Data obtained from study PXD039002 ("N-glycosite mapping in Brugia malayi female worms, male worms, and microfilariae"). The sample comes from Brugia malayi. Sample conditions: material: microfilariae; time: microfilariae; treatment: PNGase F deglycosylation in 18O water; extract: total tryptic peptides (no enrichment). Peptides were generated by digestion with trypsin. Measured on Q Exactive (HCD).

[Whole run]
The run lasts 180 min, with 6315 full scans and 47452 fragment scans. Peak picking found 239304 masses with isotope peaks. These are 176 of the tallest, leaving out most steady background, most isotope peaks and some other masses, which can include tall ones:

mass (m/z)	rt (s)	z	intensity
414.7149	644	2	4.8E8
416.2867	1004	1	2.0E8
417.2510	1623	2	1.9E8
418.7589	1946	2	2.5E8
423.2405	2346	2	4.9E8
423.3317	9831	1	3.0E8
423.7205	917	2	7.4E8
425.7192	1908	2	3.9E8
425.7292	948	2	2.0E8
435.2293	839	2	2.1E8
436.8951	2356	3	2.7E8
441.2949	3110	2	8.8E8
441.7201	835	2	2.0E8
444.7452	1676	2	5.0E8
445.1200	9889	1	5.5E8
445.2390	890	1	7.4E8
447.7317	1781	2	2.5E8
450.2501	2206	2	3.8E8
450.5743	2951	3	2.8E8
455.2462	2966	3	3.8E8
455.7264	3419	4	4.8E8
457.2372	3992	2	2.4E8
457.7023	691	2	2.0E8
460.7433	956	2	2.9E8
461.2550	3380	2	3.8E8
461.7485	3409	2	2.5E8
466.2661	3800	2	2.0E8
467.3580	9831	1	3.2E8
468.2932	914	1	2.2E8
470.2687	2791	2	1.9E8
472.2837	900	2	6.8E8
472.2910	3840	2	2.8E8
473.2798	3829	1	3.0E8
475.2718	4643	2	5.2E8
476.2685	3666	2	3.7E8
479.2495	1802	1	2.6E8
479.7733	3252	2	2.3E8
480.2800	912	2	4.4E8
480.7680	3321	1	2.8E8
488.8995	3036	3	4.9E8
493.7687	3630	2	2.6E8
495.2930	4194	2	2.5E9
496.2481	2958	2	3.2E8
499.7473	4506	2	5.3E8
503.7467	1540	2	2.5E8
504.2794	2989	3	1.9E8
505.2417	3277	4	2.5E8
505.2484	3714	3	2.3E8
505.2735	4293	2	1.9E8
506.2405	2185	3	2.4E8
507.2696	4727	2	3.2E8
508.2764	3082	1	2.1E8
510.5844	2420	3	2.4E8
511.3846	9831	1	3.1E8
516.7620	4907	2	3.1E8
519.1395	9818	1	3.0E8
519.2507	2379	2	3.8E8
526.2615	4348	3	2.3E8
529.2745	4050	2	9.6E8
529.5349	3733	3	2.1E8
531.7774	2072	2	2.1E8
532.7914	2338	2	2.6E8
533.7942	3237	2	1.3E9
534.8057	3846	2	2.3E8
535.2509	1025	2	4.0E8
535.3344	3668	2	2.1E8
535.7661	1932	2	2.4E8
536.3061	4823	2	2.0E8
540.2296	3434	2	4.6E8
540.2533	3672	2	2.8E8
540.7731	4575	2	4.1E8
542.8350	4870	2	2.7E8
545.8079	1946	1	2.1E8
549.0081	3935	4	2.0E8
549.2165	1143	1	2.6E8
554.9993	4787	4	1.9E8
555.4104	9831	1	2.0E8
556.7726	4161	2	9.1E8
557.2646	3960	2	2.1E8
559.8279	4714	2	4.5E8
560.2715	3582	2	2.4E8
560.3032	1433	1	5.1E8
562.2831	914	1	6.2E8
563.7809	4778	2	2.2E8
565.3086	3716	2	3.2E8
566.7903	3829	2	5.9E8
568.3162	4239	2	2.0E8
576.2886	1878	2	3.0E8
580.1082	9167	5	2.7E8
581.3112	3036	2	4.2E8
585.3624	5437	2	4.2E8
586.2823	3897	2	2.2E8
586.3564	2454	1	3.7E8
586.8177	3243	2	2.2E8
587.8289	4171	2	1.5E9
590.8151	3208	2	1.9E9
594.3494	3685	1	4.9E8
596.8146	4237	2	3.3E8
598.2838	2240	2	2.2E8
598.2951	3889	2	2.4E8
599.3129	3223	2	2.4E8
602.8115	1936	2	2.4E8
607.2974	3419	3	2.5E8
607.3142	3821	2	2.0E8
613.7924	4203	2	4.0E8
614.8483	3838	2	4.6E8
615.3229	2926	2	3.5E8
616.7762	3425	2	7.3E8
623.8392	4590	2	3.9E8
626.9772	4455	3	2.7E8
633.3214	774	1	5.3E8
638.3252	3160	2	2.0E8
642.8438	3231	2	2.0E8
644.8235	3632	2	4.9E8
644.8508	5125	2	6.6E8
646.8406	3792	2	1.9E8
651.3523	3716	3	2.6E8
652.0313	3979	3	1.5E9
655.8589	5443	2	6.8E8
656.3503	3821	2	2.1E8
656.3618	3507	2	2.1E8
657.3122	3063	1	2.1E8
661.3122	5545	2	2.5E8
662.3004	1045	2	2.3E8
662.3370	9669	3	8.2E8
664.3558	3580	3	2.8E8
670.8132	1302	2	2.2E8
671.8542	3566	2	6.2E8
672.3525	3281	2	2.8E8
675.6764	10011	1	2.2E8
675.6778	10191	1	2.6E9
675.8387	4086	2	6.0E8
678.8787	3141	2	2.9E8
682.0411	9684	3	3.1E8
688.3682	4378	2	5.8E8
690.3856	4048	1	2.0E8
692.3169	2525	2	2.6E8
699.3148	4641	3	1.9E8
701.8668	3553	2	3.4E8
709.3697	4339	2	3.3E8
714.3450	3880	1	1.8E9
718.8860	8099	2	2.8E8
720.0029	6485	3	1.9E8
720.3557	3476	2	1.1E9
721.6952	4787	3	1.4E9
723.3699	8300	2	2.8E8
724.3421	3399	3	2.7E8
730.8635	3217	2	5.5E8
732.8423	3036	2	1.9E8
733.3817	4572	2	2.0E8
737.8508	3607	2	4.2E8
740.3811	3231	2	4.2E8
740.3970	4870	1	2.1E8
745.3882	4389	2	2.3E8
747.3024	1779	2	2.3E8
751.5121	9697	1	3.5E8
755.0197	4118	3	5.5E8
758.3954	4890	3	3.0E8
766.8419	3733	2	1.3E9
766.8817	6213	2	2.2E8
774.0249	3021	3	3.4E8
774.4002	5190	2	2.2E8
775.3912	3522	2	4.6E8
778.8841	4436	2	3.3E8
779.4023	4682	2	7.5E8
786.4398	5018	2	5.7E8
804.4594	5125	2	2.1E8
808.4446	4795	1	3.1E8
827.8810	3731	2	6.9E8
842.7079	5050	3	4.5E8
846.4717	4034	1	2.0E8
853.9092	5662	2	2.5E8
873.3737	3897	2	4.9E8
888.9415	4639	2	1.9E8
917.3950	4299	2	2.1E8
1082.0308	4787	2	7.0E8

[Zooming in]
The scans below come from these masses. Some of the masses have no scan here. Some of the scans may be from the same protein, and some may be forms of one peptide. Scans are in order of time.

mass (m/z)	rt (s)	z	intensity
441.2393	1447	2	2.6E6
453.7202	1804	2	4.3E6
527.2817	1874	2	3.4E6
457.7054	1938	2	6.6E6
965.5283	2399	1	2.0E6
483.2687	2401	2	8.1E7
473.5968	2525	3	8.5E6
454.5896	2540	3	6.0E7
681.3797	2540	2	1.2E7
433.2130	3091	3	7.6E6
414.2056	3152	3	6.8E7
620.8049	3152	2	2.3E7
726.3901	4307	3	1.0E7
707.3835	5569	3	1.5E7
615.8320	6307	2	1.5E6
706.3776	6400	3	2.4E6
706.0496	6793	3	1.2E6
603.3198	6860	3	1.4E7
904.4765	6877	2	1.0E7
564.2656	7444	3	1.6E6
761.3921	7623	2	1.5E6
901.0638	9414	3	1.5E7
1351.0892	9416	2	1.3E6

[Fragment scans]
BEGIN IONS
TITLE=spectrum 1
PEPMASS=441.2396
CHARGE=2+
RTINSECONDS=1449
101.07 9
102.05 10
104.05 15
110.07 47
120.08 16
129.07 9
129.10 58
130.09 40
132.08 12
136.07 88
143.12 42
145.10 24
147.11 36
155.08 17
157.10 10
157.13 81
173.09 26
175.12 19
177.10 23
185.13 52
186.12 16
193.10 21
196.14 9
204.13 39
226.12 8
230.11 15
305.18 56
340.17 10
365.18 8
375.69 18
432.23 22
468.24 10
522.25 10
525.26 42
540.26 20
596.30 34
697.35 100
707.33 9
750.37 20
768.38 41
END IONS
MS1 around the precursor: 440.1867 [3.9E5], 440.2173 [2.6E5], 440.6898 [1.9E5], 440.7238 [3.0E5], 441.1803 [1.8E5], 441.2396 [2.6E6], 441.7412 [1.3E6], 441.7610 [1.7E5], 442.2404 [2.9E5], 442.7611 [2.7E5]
Rank 1: IATAGYTGK - secure
From: Enolase (W5XWA0)
Fragment annotation: 697.35 (y7), 136.07 (imm. Y), 157.13 (a2), 129.10 (y1-18), 305.18 (y3), 185.13 (b2), 525.26 (y5), 768.38 (y8), 130.09 (y1-17), 204.13 (y2), 147.11 (y1), 596.30 (y6), 173.09 (int(AT)), 145.10 (int(AT-28)), 432.23 (p-18^2), 750.37 (y8-18), 375.69 (y8-18^2), 155.08 (int(AT-18)), 186.12 (y2-18), 230.11 (int(TAG)), 468.24 (y4), 340.17 (y7-18^2), 101.07 (int(AG-28)), 129.07 (int(AG))

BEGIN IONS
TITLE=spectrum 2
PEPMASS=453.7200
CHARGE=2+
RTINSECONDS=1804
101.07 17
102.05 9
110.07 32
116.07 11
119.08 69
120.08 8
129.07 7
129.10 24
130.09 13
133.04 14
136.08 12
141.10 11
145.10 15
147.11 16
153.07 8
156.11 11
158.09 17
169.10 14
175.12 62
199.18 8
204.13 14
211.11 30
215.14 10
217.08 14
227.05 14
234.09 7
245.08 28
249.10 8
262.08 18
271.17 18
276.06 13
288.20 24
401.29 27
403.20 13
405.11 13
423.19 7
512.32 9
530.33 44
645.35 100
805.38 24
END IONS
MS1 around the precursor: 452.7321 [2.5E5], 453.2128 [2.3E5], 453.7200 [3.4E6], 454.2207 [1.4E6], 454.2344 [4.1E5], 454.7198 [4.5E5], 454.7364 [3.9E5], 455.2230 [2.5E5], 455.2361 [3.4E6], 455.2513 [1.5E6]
Rank 1: M[Oxidation]NDEIIR - probable
From: BMA-ACBP-4, isoform a (Bma-acbp-4, A0A0J9XNW8)
Fragment annotation: 645.35 (y5), 175.12 (y1), 530.33 (y4), 245.08 (int(DE)), 401.29 (y3), 288.20 (y2), 262.08 (b2), 271.17 (y2-17), 158.09 (y1-17), 217.08 (int(DE-28)), 512.32 (y4-18), 102.05 (imm. E), 234.09 (a2)

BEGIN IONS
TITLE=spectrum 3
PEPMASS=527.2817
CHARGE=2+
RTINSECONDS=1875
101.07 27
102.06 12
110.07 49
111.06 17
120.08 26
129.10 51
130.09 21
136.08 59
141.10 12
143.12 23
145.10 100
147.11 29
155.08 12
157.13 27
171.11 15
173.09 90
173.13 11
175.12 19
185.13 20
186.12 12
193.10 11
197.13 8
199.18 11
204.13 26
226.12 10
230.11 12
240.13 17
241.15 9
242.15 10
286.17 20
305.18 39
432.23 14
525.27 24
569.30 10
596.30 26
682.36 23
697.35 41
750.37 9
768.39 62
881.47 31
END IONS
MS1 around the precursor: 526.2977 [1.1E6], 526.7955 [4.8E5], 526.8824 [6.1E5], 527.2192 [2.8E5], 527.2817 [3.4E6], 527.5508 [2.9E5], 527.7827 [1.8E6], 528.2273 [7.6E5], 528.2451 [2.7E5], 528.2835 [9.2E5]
Relative to scan 1, the neutral mass is about 172.08 Da heavier. The peaks in common include scan 1's y1, y2, y3, y5, y6, y7 and y8.
Rank 1: TAIATAGYTGK - secure
From: Enolase (W5XWA0)
Fragment annotation: 145.10 (a2), 173.09 (b2), 768.39 (y8), 136.08 (imm. Y), 129.10 (y1-18), 697.35 (y7), 305.18 (y3), 881.47 (y9), 147.11 (y1), 157.13 (int(AI-28)), 204.13 (y2), 596.30 (y6), 525.27 (y5), 130.09 (y1-17), 185.13 (int(AI)), 286.17 (b3), 432.23 (y9-18^2), 155.08 (b2-18), 230.11 (int(TAG)), 186.12 (y2-18), 750.37 (y8-18)

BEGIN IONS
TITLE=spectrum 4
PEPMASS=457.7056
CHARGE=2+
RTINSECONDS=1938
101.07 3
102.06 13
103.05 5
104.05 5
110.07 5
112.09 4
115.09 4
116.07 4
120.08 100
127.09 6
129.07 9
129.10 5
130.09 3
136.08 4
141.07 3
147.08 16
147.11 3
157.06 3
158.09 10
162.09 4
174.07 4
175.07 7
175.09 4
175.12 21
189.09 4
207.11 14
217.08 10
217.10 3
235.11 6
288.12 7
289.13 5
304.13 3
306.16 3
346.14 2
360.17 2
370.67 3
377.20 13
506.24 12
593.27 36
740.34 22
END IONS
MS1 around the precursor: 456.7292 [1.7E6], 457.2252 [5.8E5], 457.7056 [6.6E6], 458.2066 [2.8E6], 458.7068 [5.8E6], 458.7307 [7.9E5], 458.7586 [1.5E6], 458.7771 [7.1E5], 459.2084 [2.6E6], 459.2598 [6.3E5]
Rank 1: SSFSEAMR - secure
From: Enolase (W5XWA0)
Fragment annotation: 120.08 (imm. F), 593.27 (y5), 740.34 (y6), 175.12 (y1), 147.08 (a2), 207.11 (int(SF-28)), 102.06 (imm. E), 377.20 (y3), 506.24 (y4), 158.09 (y1-17), 217.08 (int(SE)), 175.07 (b2), 288.12 (int(SEA)), 235.11 (int(SF)), 289.13 (y2-17), 104.05 (imm. M), 189.09 (int(SE-28)), 112.09 (imm. R-17), 304.13 (b3-18), 217.10 (int(SF-18)), 157.06 (b2-18), 370.67 (y6^2), 306.16 (y2), 360.17 (y3-17)

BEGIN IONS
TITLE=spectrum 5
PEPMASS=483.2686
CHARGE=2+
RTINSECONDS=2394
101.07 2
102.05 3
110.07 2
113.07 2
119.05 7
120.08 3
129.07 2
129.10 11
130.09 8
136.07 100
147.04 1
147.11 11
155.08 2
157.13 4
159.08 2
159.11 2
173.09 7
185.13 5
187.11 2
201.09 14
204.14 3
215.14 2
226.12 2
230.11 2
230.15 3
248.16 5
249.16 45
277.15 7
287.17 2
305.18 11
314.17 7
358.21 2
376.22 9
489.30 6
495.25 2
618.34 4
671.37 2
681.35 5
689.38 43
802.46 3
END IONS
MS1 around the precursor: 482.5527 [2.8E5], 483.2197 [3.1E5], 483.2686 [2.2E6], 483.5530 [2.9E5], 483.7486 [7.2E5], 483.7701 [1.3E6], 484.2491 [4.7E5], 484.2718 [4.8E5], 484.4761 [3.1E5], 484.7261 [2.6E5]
Rank 1: YIAELAGTK - secure
From: Enolase (W5XWA0)
Fragment annotation: 136.07 (imm. Y), 249.16 (a2), 689.38 (y7), 201.09 (int(AE)), 129.10 (y1-18), 305.18 (y3), 147.11 (y1), 376.22 (y4), 130.09 (y1-17), 277.15 (b2), 314.17 (int(IAE)), 173.09 (int(AE-28)), 489.30 (y5), 185.13 (int(IA)), 248.16 (y2), 618.34 (y6), 157.13 (int(IA-28)), 802.46 (y8), 102.05 (imm. E), 230.15 (y2-18), 287.17 (y3-18), 101.07 (int(AG-28)), 358.21 (y4-18), 129.07 (int(AG)), 159.08 (int(GT)), 671.37 (y7-18), 230.11 (int(AGT))

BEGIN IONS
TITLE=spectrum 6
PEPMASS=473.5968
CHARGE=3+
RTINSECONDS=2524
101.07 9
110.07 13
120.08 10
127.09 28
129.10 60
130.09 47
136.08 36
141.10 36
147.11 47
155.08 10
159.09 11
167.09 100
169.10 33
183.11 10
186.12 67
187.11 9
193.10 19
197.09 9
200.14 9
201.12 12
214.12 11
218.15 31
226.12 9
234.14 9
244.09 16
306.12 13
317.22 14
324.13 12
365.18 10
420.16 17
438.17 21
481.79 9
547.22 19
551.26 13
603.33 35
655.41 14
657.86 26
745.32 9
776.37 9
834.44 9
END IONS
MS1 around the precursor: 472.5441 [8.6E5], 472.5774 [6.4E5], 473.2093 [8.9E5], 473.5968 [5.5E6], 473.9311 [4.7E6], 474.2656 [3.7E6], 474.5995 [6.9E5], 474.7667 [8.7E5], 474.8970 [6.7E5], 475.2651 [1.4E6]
Rank 1: NVNEH[Carbamidomethyl]IGPALVAK - favoured
From: Enolase (W5XWA0), if the peptide is right
Fragment annotation: 186.12 (a2), 129.10 (y1-18), 147.11 (y1), 130.09 (y1-17), 603.33 (y11^2), 218.15 (y2), 438.17 (int(NEH[Carbamidomethyl])), 420.16 (int(NEH[Carbamidomethyl]-18)), 317.22 (y3), 655.41 (y7), 551.26 (int(NEH[Carbamidomethyl]I)), 110.07 (imm. H), 201.12 (y2-17), 214.12 (b2), 226.12 (int(GPA)), 197.09 (b2-17), 481.79 (y9^2), 200.14 (y2-18)

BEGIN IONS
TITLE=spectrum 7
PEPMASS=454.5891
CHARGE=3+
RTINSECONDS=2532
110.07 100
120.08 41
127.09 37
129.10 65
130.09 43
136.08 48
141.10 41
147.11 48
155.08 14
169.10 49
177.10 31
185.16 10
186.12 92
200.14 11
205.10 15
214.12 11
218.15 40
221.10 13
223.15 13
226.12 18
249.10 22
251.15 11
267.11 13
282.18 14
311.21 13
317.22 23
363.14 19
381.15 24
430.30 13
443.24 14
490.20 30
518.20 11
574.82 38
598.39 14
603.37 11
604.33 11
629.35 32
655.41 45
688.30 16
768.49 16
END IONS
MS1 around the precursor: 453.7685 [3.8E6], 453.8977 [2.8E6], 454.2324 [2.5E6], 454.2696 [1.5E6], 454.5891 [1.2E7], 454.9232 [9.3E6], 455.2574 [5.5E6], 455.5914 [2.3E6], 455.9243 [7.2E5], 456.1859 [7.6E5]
Rank 1: NVNEHIGPALVAK - secure
From: Enolase (W5XWA0)
Fragment annotation: 110.07 (imm. H), 186.12 (a2), 129.10 (y1-18), 169.10 (int(PA)), 147.11 (y1), 655.41 (y7), 130.09 (y1-17), 141.10 (int(PA-28)), 218.15 (y2), 574.82 (y11^2), 127.09 (int(GP-28)), 381.15 (int(NEH)), 317.22 (y3), 249.10 (int(EH-18)), 363.14 (int(NEH-18)), 226.12 (int(GPA)), 768.49 (y8), 155.08 (int(GP)), 598.39 (y6), 282.18 (int(PAL)), 430.30 (y4), 267.11 (int(EH)), 223.15 (int(HI-28)), 214.12 (b2), 200.14 (y2-18), 251.15 (int(HI))

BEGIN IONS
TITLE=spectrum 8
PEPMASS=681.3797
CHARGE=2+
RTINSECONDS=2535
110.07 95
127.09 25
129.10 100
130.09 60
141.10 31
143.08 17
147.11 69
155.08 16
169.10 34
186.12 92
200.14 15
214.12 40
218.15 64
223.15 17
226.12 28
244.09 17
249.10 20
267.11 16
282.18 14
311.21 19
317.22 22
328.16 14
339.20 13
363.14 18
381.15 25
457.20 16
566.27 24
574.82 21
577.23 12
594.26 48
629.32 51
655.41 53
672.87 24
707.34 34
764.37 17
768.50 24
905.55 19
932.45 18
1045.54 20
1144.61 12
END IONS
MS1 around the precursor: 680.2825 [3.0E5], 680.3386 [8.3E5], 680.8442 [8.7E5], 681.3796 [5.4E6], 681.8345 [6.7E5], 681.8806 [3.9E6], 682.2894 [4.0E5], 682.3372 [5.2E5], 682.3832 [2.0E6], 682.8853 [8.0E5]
Same neutral mass as scan 7, at another charge and at about the same time. Shared peaks include scan 7's b2, y1, y2, y3, y7, y8 and y11^2.
Rank 1: NVNEHIGPALVAK - secure
From: Enolase (W5XWA0)
Fragment annotation: 129.10 (y1-18), 110.07 (imm. H), 186.12 (a2), 147.11 (y1), 218.15 (y2), 130.09 (y1-17), 655.41 (y7), 594.26 (b5), 214.12 (b2), 169.10 (int(PA)), 707.34 (b6), 141.10 (int(PA-28)), 226.12 (int(GPA)), 381.15 (int(NEH)), 127.09 (int(GP-28)), 672.87 (p-17^2), 768.50 (y8), 566.27 (a5), 317.22 (y3), 574.82 (y11^2), 249.10 (int(EH-18)), 1045.54 (b10), 905.55 (y9), 363.14 (int(NEH-18)), 932.45 (b9), 764.37 (b7), 244.09 (int(NE)), 457.20 (b4), 155.08 (int(GP)), 267.11 (int(EH)), 200.14 (y2-18), 282.18 (int(PAL)), 328.16 (b3), 339.20 (int(IGPA)), 1144.61 (b11), 577.23 (b5-17)

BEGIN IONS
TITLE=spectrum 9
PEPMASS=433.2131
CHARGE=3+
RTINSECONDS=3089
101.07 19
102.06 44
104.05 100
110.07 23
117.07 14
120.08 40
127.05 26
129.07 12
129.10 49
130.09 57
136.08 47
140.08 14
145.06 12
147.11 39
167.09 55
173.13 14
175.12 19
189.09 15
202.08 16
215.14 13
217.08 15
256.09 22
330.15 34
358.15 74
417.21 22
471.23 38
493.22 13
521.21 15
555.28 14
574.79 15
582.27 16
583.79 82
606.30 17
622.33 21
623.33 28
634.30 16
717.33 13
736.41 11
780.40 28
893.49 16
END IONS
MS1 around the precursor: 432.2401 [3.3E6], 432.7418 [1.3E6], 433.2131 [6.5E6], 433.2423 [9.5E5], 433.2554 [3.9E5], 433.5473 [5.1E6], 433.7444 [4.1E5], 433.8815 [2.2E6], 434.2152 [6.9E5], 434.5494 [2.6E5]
Rank 1: MGSEIYH[Carbamidomethyl]YLK - favoured
From: Enolase (W5XWA0), if the peptide is right
Fragment annotation: 104.05 (imm. M), 583.79 (y9^2), 130.09 (y1-17), 129.10 (y1-18), 136.08 (imm. Y), 102.06 (imm. E), 147.11 (y1), 471.23 (int(IYH[Carbamidomethyl])), 780.40 (y5), 110.07 (imm. H), 634.30 (int(IYH[Carbamidomethyl]Y)), 893.49 (y6), 521.21 (int(YH[Carbamidomethyl]Y)), 574.79 (y9-18^2), 555.28 (y8^2)

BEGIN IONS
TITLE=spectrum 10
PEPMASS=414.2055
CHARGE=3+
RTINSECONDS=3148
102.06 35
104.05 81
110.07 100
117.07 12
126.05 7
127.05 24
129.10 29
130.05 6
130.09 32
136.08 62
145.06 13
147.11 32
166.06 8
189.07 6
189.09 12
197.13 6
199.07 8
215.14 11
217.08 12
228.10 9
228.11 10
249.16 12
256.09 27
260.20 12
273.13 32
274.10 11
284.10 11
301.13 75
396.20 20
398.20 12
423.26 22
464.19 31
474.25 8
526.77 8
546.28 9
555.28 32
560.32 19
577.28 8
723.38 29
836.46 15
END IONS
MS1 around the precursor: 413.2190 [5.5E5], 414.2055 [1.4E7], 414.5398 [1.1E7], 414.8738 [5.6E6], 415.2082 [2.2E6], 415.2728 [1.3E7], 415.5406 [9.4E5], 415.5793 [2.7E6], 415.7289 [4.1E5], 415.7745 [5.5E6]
Rank 1: MGSEIYHYLK - secure
From: Enolase (W5XWA0)
Fragment annotation: 110.07 (imm. H), 104.05 (imm. M), 301.13 (int(YH)), 136.08 (imm. Y), 102.06 (imm. E), 555.28 (y9^2), 273.13 (int(YH-28)), 147.11 (y1), 130.09 (y1-17), 464.19 (int(YHY)), 129.10 (y1-18), 723.38 (y5), 256.09 (int(GSE-18)), 127.05 (int(GS-18)), 423.26 (y3), 560.32 (y4), 836.46 (y6), 145.06 (int(GS)), 117.07 (int(GS-28)), 217.08 (int(SE)), 260.20 (y2), 189.09 (int(SE-28)), 274.10 (int(GSE)), 546.28 (y9-18^2), 526.77 (y8^2), 474.25 (y7-18^2), 199.07 (int(SE-18)), 577.28 (int(IYHY)), 189.07 (b2)

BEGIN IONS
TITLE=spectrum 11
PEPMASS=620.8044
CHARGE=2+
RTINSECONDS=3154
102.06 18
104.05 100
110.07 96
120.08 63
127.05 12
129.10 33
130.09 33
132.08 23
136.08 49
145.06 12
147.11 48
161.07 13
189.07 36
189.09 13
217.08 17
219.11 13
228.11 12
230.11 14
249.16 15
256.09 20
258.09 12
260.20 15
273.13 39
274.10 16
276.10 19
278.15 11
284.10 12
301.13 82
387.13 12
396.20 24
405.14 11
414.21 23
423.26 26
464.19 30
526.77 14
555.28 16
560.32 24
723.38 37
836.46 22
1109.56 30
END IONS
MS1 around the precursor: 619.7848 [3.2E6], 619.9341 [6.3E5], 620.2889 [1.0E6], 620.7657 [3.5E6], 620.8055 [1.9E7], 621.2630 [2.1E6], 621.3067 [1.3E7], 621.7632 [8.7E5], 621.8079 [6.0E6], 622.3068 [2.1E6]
Same neutral mass as scan 10, in a different charge state and at about the same time. Recurring here: that scan's y1, y2, y3, y4, y5, y6, y8^2 and y9^2.
Rank 1: MGSEIYHYLK - secure
From: Enolase (W5XWA0)
Fragment annotation: 104.05 (imm. M), 110.07 (imm. H), 301.13 (int(YH)), 136.08 (imm. Y), 147.11 (y1), 273.13 (int(YH-28)), 723.38 (y5), 189.07 (b2), 130.09 (y1-17), 129.10 (y1-18), 1109.56 (y9), 464.19 (int(YHY)), 423.26 (y3), 560.32 (y4), 414.21 (int(IYH)), 836.46 (y6), 256.09 (int(GSE-18)), 276.10 (b3), 102.06 (imm. E), 217.08 (int(SE)), 555.28 (y9^2), 274.10 (int(GSE)), 260.20 (y2), 526.77 (y8^2), 161.07 (a2), 189.09 (int(SE-28)), 258.09 (b3-18), 145.06 (int(GS)), 127.05 (int(GS-18)), 387.13 (b4-18), 405.14 (b4)

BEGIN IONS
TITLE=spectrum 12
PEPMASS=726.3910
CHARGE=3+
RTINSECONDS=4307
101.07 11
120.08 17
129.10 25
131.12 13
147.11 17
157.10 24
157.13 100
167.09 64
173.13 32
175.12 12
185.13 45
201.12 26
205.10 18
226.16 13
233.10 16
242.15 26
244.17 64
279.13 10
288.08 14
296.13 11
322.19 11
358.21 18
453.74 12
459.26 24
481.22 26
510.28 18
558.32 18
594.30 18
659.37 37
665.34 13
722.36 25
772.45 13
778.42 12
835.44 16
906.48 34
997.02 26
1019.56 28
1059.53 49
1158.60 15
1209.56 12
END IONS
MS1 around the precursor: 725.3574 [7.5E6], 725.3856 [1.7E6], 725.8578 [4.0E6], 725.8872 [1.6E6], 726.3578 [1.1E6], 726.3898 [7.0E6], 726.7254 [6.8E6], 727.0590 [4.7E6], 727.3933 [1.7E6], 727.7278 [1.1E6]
Rank 1: ALANTH[Carbamidomethyl]IQIVGDDLTVTNPK - favoured
From: Enolase (W5XWA0), if the peptide is right
Fragment annotation: 157.13 (a2), 244.17 (y2), 1059.53 (y10), 185.13 (b2), 659.37 (y6), 906.48 (b8), 173.13 (int(TV-28)), 1019.56 (b9), 997.02 (y18^2), 201.12 (int(TV)), 481.22 (int(ANTH[Carbamidomethyl])), 242.15 (int(IQ)), 129.10 (y1-18), 459.26 (y4), 157.10 (int(VG)), 510.28 (b9^2), 558.32 (y5), 358.21 (y3), 147.11 (y1), 1158.60 (y11), 288.08 (int(GDD)), 226.16 (y2-18), 665.34 (b6), 772.45 (y7), 453.74 (b8^2), 778.42 (b7), 101.07 (imm. Q), 296.13 (int(TH[Carbamidomethyl]))

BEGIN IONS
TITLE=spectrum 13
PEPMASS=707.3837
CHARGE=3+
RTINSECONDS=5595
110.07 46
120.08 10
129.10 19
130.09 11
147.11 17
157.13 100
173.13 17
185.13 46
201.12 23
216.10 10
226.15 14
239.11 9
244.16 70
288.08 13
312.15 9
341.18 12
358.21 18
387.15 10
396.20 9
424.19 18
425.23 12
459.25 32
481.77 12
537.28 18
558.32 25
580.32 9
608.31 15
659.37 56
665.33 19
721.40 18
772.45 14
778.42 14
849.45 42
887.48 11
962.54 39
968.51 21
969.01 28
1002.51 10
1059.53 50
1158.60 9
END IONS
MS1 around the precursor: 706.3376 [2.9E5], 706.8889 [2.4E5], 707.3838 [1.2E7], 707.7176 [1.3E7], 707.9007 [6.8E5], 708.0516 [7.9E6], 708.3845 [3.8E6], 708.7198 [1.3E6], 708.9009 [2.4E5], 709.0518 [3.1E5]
Rank 1: ALANTHIQIVGDDLTVTNPK - secure
From: Enolase (W5XWA0)
Fragment annotation: 157.13 (a2), 244.16 (y2), 659.37 (y6), 1059.53 (y10), 110.07 (imm. H), 185.13 (b2), 849.45 (b8), 962.54 (b9), 459.25 (y4), 969.01 (y18^2 iso1), 558.32 (y5), 201.12 (int(TV)), 968.51 (y18^2), 129.10 (y1-18), 424.19 (int(ANTH)), 358.21 (y3), 721.40 (b7), 147.11 (y1), 173.13 (int(TV-28)), 608.31 (b6), 772.45 (y7), 226.15 (y2-18), 288.08 (int(GDD)), 341.18 (y3-17), 425.23 (b8^2), 481.77 (b9^2), 887.48 (y8), 130.09 (y1-17), 216.10 (int(NT)), 387.15 (int(VGDD)), 1002.51 (y9), 1158.60 (y11), 580.32 (a6), 239.11 (int(TH))

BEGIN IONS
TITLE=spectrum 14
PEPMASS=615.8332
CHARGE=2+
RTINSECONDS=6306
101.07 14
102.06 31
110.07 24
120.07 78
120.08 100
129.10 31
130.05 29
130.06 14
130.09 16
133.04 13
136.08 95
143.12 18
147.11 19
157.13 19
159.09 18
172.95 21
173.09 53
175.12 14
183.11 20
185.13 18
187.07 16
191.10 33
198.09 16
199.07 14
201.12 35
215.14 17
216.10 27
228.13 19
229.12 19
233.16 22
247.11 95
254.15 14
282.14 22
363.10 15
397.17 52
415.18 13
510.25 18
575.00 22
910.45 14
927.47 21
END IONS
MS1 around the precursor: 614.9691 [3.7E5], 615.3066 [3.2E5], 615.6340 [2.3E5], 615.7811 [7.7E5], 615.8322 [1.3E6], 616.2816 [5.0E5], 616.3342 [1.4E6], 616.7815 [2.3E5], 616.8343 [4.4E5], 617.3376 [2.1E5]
Rank 1: EGLDLLNTAIAT - probable
From: Enolase (W5XWA0)
Fragment annotation: 120.07 (y1), 173.09 (y2-18), 397.17 (b4-18), 191.10 (y2), 102.06 (a1), 282.14 (b3-18), 927.47 (b9), 510.25 (b5-18), 187.07 (b2), 910.45 (b9-17), 415.18 (b4)

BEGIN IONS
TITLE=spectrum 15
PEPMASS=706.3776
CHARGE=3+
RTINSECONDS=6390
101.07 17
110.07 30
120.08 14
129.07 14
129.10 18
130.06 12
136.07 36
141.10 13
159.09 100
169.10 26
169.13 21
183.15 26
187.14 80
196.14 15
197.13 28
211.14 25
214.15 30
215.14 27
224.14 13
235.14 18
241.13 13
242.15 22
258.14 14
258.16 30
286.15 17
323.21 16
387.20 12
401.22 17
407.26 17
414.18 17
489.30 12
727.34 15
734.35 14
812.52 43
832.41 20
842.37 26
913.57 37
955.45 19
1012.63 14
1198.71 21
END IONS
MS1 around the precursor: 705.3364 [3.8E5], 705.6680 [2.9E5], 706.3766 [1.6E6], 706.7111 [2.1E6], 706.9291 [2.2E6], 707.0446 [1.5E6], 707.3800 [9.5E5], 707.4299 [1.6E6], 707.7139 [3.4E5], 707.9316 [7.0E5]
Rank 1: QIVLPVPAMNVIN[Deamidated]GGSHAGNK - probable
From: Enolase (W5XWA0)
Fragment annotation: 214.15 (a2), 110.07 (imm. H), 842.37 (y9), 242.15 (b2), 832.41 (y17^2), 955.45 (y10), 129.10 (y1-18), 101.07 (a1), 414.18 (int(PAMN)), 407.26 (int(LPVP)), 323.21 (b3-18), 727.34 (y8), 734.35 (y15^2), 224.14 (b2-18)

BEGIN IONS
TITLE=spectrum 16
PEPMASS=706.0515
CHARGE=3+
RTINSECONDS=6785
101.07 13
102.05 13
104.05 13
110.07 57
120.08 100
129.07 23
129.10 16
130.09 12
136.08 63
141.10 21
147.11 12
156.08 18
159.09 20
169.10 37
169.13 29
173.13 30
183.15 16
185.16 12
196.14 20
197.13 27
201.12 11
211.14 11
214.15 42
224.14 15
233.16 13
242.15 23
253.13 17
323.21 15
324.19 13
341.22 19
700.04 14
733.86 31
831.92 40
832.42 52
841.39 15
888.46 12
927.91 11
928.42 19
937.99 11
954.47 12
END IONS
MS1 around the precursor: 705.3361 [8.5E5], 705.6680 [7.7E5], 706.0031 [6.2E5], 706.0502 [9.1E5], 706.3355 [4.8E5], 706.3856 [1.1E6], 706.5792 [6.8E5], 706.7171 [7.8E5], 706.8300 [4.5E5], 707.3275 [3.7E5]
Relative to scan 15, this peptide measures about 0.98 Da lighter. Shared peaks include that scan's b2. Moved by the same mass, divided by the ion's charge: scan 15's y9 to 841.39, y10 to 954.47, y15^2 to 733.86, y17^2 to 831.92.
Rank 1: QIVLPVPAMNVINGGSHAGNK - probable
From: Enolase (W5XWA0)
Fragment annotation: 110.07 (imm. H), 832.42 (y17^2 iso1), 214.15 (a2), 831.92 (y17^2), 733.86 (y15^2), 242.15 (b2), 341.22 (b3), 129.10 (y1-18), 323.21 (b3-18), 841.39 (y9), 224.14 (b2-18), 700.04 (p-18^3), 104.05 (imm. M), 324.19 (b3-17), 101.07 (a1), 888.46 (y18^2), 130.09 (y1-17), 954.47 (y10), 147.11 (y1), 937.99 (y19^2)

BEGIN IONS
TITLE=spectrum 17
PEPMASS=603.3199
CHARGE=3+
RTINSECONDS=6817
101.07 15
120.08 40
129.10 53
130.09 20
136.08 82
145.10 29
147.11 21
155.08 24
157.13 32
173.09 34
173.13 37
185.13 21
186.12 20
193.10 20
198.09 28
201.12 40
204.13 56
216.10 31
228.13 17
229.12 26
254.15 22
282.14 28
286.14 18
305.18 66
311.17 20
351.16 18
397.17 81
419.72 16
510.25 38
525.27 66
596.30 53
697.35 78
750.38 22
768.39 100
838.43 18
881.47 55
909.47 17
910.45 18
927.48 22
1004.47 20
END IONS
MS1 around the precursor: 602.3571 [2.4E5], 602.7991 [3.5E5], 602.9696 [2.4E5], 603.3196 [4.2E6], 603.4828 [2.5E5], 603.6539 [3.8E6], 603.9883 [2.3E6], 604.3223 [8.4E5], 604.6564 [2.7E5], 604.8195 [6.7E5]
Compared with scan 14, the neutral mass is about 577.29 Da heavier. Recurring here: that scan's b9. Moved by the same mass: scan 14's y1 to 697.35 (y7 here), y2 to 768.39 (y8 here).
Rank 1: EGLDLLNTAIATAGYTGK - probable
From: Enolase (W5XWA0)
Fragment annotation: 768.39 (y8), 136.08 (imm. Y), 397.17 (b4-18), 697.35 (y7), 525.27 (y5), 305.18 (y3), 204.13 (y2), 881.47 (y9), 129.10 (y1-18), 596.30 (y6), 201.12 (int(LD-28)), 510.25 (b5-18), 173.09 (int(TA)), 157.13 (int(AI-28)), 216.10 (int(NT)), 145.10 (int(TA-28)), 198.09 (int(NT-18)), 282.14 (b3-18), 229.12 (int(LD)), 155.08 (int(TA-18)), 750.38 (y8-18), 927.48 (b9), 185.13 (int(AI)), 147.11 (y1), 130.09 (y1-17), 186.12 (y2-18), 910.45 (b9-17), 286.14 (int(GLD)), 838.43 (b8-18), 228.13 (int(LN)), 909.47 (b9-18)

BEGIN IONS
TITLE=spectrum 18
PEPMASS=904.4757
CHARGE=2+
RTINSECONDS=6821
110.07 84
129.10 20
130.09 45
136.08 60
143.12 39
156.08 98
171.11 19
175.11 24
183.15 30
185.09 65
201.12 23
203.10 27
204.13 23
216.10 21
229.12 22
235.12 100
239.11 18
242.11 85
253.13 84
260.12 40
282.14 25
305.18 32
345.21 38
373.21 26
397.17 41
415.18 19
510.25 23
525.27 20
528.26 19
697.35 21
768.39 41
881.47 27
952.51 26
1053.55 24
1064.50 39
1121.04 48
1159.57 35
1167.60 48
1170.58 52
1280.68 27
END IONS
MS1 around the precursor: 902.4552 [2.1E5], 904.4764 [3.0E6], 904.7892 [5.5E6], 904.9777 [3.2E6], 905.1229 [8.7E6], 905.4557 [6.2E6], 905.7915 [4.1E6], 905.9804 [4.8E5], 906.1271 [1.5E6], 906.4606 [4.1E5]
Same neutral mass as scan 17, at another charge and at about the same time. Shared peaks include that scan's y2, y3, y5, y7, y8 and y9.
Rank 1: EGLDLLNTAIATAGYTGK - secure
From: Enolase (W5XWA0)
Fragment annotation: 136.08 (imm. Y), 1167.60 (y12), 130.09 (y1-17), 397.17 (b4-18), 768.39 (y8), 305.18 (y3), 1280.68 (y13), 881.47 (y9), 952.51 (y10), 282.14 (b3-18), 1053.55 (y11), 204.13 (y2), 510.25 (b5-18), 697.35 (y7), 525.27 (y5), 129.10 (y1-18), 415.18 (b4), 528.26 (b5)

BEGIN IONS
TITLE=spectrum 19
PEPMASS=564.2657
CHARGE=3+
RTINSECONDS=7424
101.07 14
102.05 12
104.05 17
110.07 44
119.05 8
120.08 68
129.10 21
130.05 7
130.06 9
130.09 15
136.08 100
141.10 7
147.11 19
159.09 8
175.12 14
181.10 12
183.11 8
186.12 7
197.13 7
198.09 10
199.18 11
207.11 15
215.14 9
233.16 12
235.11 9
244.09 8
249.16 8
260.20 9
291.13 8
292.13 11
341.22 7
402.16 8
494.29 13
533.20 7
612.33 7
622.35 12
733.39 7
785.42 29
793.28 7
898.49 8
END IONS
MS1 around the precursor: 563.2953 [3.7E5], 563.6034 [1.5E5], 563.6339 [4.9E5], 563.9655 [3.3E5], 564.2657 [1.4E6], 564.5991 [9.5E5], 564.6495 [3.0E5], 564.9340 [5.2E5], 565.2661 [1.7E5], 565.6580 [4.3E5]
Rank 1: TGDQMMEIYQSFIK - secure
From: Enolase (W5XWA0)
Fragment annotation: 136.08 (imm. Y), 120.08 (imm. F), 785.42 (y6), 129.10 (y1-18), 147.11 (y1), 104.05 (imm. M), 130.09 (y1-17), 207.11 (int(SF-28)), 101.07 (imm. Q), 494.29 (y4), 102.05 (imm. E), 622.35 (y5), 292.13 (int(YQ)), 235.11 (int(SF)), 260.20 (y2), 898.49 (y7), 244.09 (int(DQ)), 402.16 (b4), 793.28 (b7), 533.20 (b5)

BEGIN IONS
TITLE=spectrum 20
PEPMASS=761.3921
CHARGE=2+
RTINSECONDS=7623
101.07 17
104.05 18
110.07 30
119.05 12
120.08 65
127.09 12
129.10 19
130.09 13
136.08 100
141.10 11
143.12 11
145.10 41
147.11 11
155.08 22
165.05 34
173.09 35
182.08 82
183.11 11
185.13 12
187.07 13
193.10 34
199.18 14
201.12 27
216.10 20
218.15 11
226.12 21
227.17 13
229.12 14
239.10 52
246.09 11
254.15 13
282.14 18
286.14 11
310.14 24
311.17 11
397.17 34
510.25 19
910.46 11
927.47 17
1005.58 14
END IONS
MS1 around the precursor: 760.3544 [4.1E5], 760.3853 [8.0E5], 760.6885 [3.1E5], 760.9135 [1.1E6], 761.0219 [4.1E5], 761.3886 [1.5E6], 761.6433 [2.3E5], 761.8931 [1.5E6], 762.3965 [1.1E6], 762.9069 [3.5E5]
Relative to scan 17, the neutral mass is about 286.17 Da lighter. Recurring here: that scan's b9. Moved by the same mass: that scan's y5 to 239.10 (y2 here), y6 to 310.14 (y3 here).
Rank 1: EGLDLLNTAIATAGY - probable
From: Enolase (W5XWA0)
Fragment annotation: 136.08 (imm. Y), 182.08 (y1), 239.10 (y2), 397.17 (b4-18), 310.14 (y3), 510.25 (b5-18), 282.14 (b3-18), 927.47 (b9), 187.07 (b2), 286.14 (int(GLD))

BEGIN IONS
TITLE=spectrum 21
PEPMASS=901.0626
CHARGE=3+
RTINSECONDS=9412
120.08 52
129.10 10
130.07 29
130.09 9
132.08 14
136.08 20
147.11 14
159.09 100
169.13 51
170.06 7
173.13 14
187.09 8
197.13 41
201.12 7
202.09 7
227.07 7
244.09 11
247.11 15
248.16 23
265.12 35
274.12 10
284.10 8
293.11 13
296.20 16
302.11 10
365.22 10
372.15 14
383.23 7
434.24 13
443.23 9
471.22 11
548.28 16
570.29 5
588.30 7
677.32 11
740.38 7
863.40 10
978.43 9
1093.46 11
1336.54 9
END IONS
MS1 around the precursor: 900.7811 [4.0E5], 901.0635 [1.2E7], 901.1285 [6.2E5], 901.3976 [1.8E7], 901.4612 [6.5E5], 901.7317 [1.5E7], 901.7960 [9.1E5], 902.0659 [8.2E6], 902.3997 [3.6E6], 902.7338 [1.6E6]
Rank 1: EYPVVSIEDWFDQDDWENWTK - secure
From: Enolase (W5XWA0)
Fragment annotation: 159.09 (imm. W), 120.08 (imm. F), 169.13 (int(PV-28)), 197.13 (int(PV)), 265.12 (a2), 248.16 (y2), 136.08 (imm. Y), 548.28 (y4), 296.20 (int(PVV)), 147.11 (y1), 173.13 (int(SI-28)), 372.15 (b3-18), 434.24 (y3), 293.11 (b2), 677.32 (y5), 244.09 (int(DQ)), 471.22 (b4-18), 1093.46 (y8), 274.12 (int(DW-28)), 863.40 (y6), 129.10 (y1-18), 302.11 (int(DW)), 130.09 (y1-17), 978.43 (y7), 1336.54 (y10), 383.23 (int(PVVS)), 201.12 (int(SI)), 588.30 (b5), 570.29 (b5-18)

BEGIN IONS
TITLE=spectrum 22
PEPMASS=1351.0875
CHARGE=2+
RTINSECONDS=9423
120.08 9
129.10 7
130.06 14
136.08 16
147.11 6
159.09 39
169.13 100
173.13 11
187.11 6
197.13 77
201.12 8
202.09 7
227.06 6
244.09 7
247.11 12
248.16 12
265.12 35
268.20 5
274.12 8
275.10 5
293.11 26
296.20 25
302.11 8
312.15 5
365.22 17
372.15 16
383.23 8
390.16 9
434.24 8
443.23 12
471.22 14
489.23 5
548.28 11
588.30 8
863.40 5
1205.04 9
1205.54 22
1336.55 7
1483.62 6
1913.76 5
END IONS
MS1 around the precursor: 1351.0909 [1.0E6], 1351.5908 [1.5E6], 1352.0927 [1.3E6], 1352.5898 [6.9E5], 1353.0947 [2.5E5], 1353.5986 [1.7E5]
The same neutral mass as scan 21, in a different charge state and at about the same time. Shared peaks include scan 21's b2, b5, y1, y2, y3, y4, y6 and y10.
Rank 1: EYPVVSIEDWFDQDDWENWTK - secure
From: Enolase (W5XWA0)
Fragment annotation: 169.13 (int(PV-28)), 197.13 (int(PV)), 159.09 (imm. W), 265.12 (a2), 293.11 (b2), 296.20 (int(PVV)), 1205.54 (y19^2 iso1), 136.08 (imm. Y), 372.15 (b3-18), 471.22 (b4-18), 248.16 (y2), 173.13 (int(SI-28)), 548.28 (y4), 1205.04 (y19^2), 120.08 (imm. F), 390.16 (b3), 383.23 (int(PVVS)), 274.12 (int(DW-28)), 434.24 (y3), 588.30 (b5), 201.12 (int(SI)), 302.11 (int(DW)), 1336.55 (y10), 244.09 (int(DQ)), 129.10 (y1-18), 147.11 (y1), 187.11 (int(VS)), 1483.62 (y11), 1913.76 (y14), 863.40 (y6), 275.10 (b2-18), 489.23 (b4)

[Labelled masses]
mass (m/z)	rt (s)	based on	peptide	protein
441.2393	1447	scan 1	IATAGYTGK	Enolase (W5XWA0)
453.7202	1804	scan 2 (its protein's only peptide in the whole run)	M[Oxidation]NDEIIR	Bma-acbp-4 (rests on one peptide)
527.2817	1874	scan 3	TAIATAGYTGK	Enolase (W5XWA0)
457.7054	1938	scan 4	SSFSEAMR	Enolase (W5XWA0)
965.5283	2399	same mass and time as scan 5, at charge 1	YIAELAGTK	Enolase (W5XWA0)
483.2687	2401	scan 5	YIAELAGTK	Enolase (W5XWA0)
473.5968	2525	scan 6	NVNEH[Carbamidomethyl]IGPALVAK (uncertain)	Enolase (W5XWA0), if the peptide is right
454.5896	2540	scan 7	NVNEHIGPALVAK	Enolase (W5XWA0)
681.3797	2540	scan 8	NVNEHIGPALVAK	Enolase (W5XWA0)
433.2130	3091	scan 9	MGSEIYH[Carbamidomethyl]YLK (uncertain)	Enolase (W5XWA0), if the peptide is right
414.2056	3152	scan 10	MGSEIYHYLK	Enolase (W5XWA0)
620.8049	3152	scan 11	MGSEIYHYLK	Enolase (W5XWA0)
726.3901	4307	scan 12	ALANTH[Carbamidomethyl]IQIVGDDLTVTNPK (uncertain)	Enolase (W5XWA0), if the peptide is right
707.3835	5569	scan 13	ALANTHIQIVGDDLTVTNPK	Enolase (W5XWA0)
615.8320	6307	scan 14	EGLDLLNTAIAT	Enolase (W5XWA0)
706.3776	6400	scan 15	QIVLPVPAMNVIN[Deamidated]GGSHAGNK	Enolase (W5XWA0)
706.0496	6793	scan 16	QIVLPVPAMNVINGGSHAGNK	Enolase (W5XWA0)
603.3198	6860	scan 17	EGLDLLNTAIATAGYTGK	Enolase (W5XWA0)
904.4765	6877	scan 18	EGLDLLNTAIATAGYTGK	Enolase (W5XWA0)
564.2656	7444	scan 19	TGDQMMEIYQSFIK	Enolase (W5XWA0)
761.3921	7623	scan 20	EGLDLLNTAIATAGY	Enolase (W5XWA0)
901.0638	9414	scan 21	EYPVVSIEDWFDQDDWENWTK	Enolase (W5XWA0)
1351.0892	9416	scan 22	EYPVVSIEDWFDQDDWENWTK	Enolase (W5XWA0)

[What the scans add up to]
- Scans 1, 3, 4, 5, 7, 8, 10, 11, 13, 14, 15, 16, 17, 18, 19, 20, 21 and 22: 13 peptides of Enolase (W5XWA0). These scans cover residues 68-80, 133-162, 176-193, 222-239 and 275-329 of its 436 residues. Scans 6, 9 and 12 may belong here too.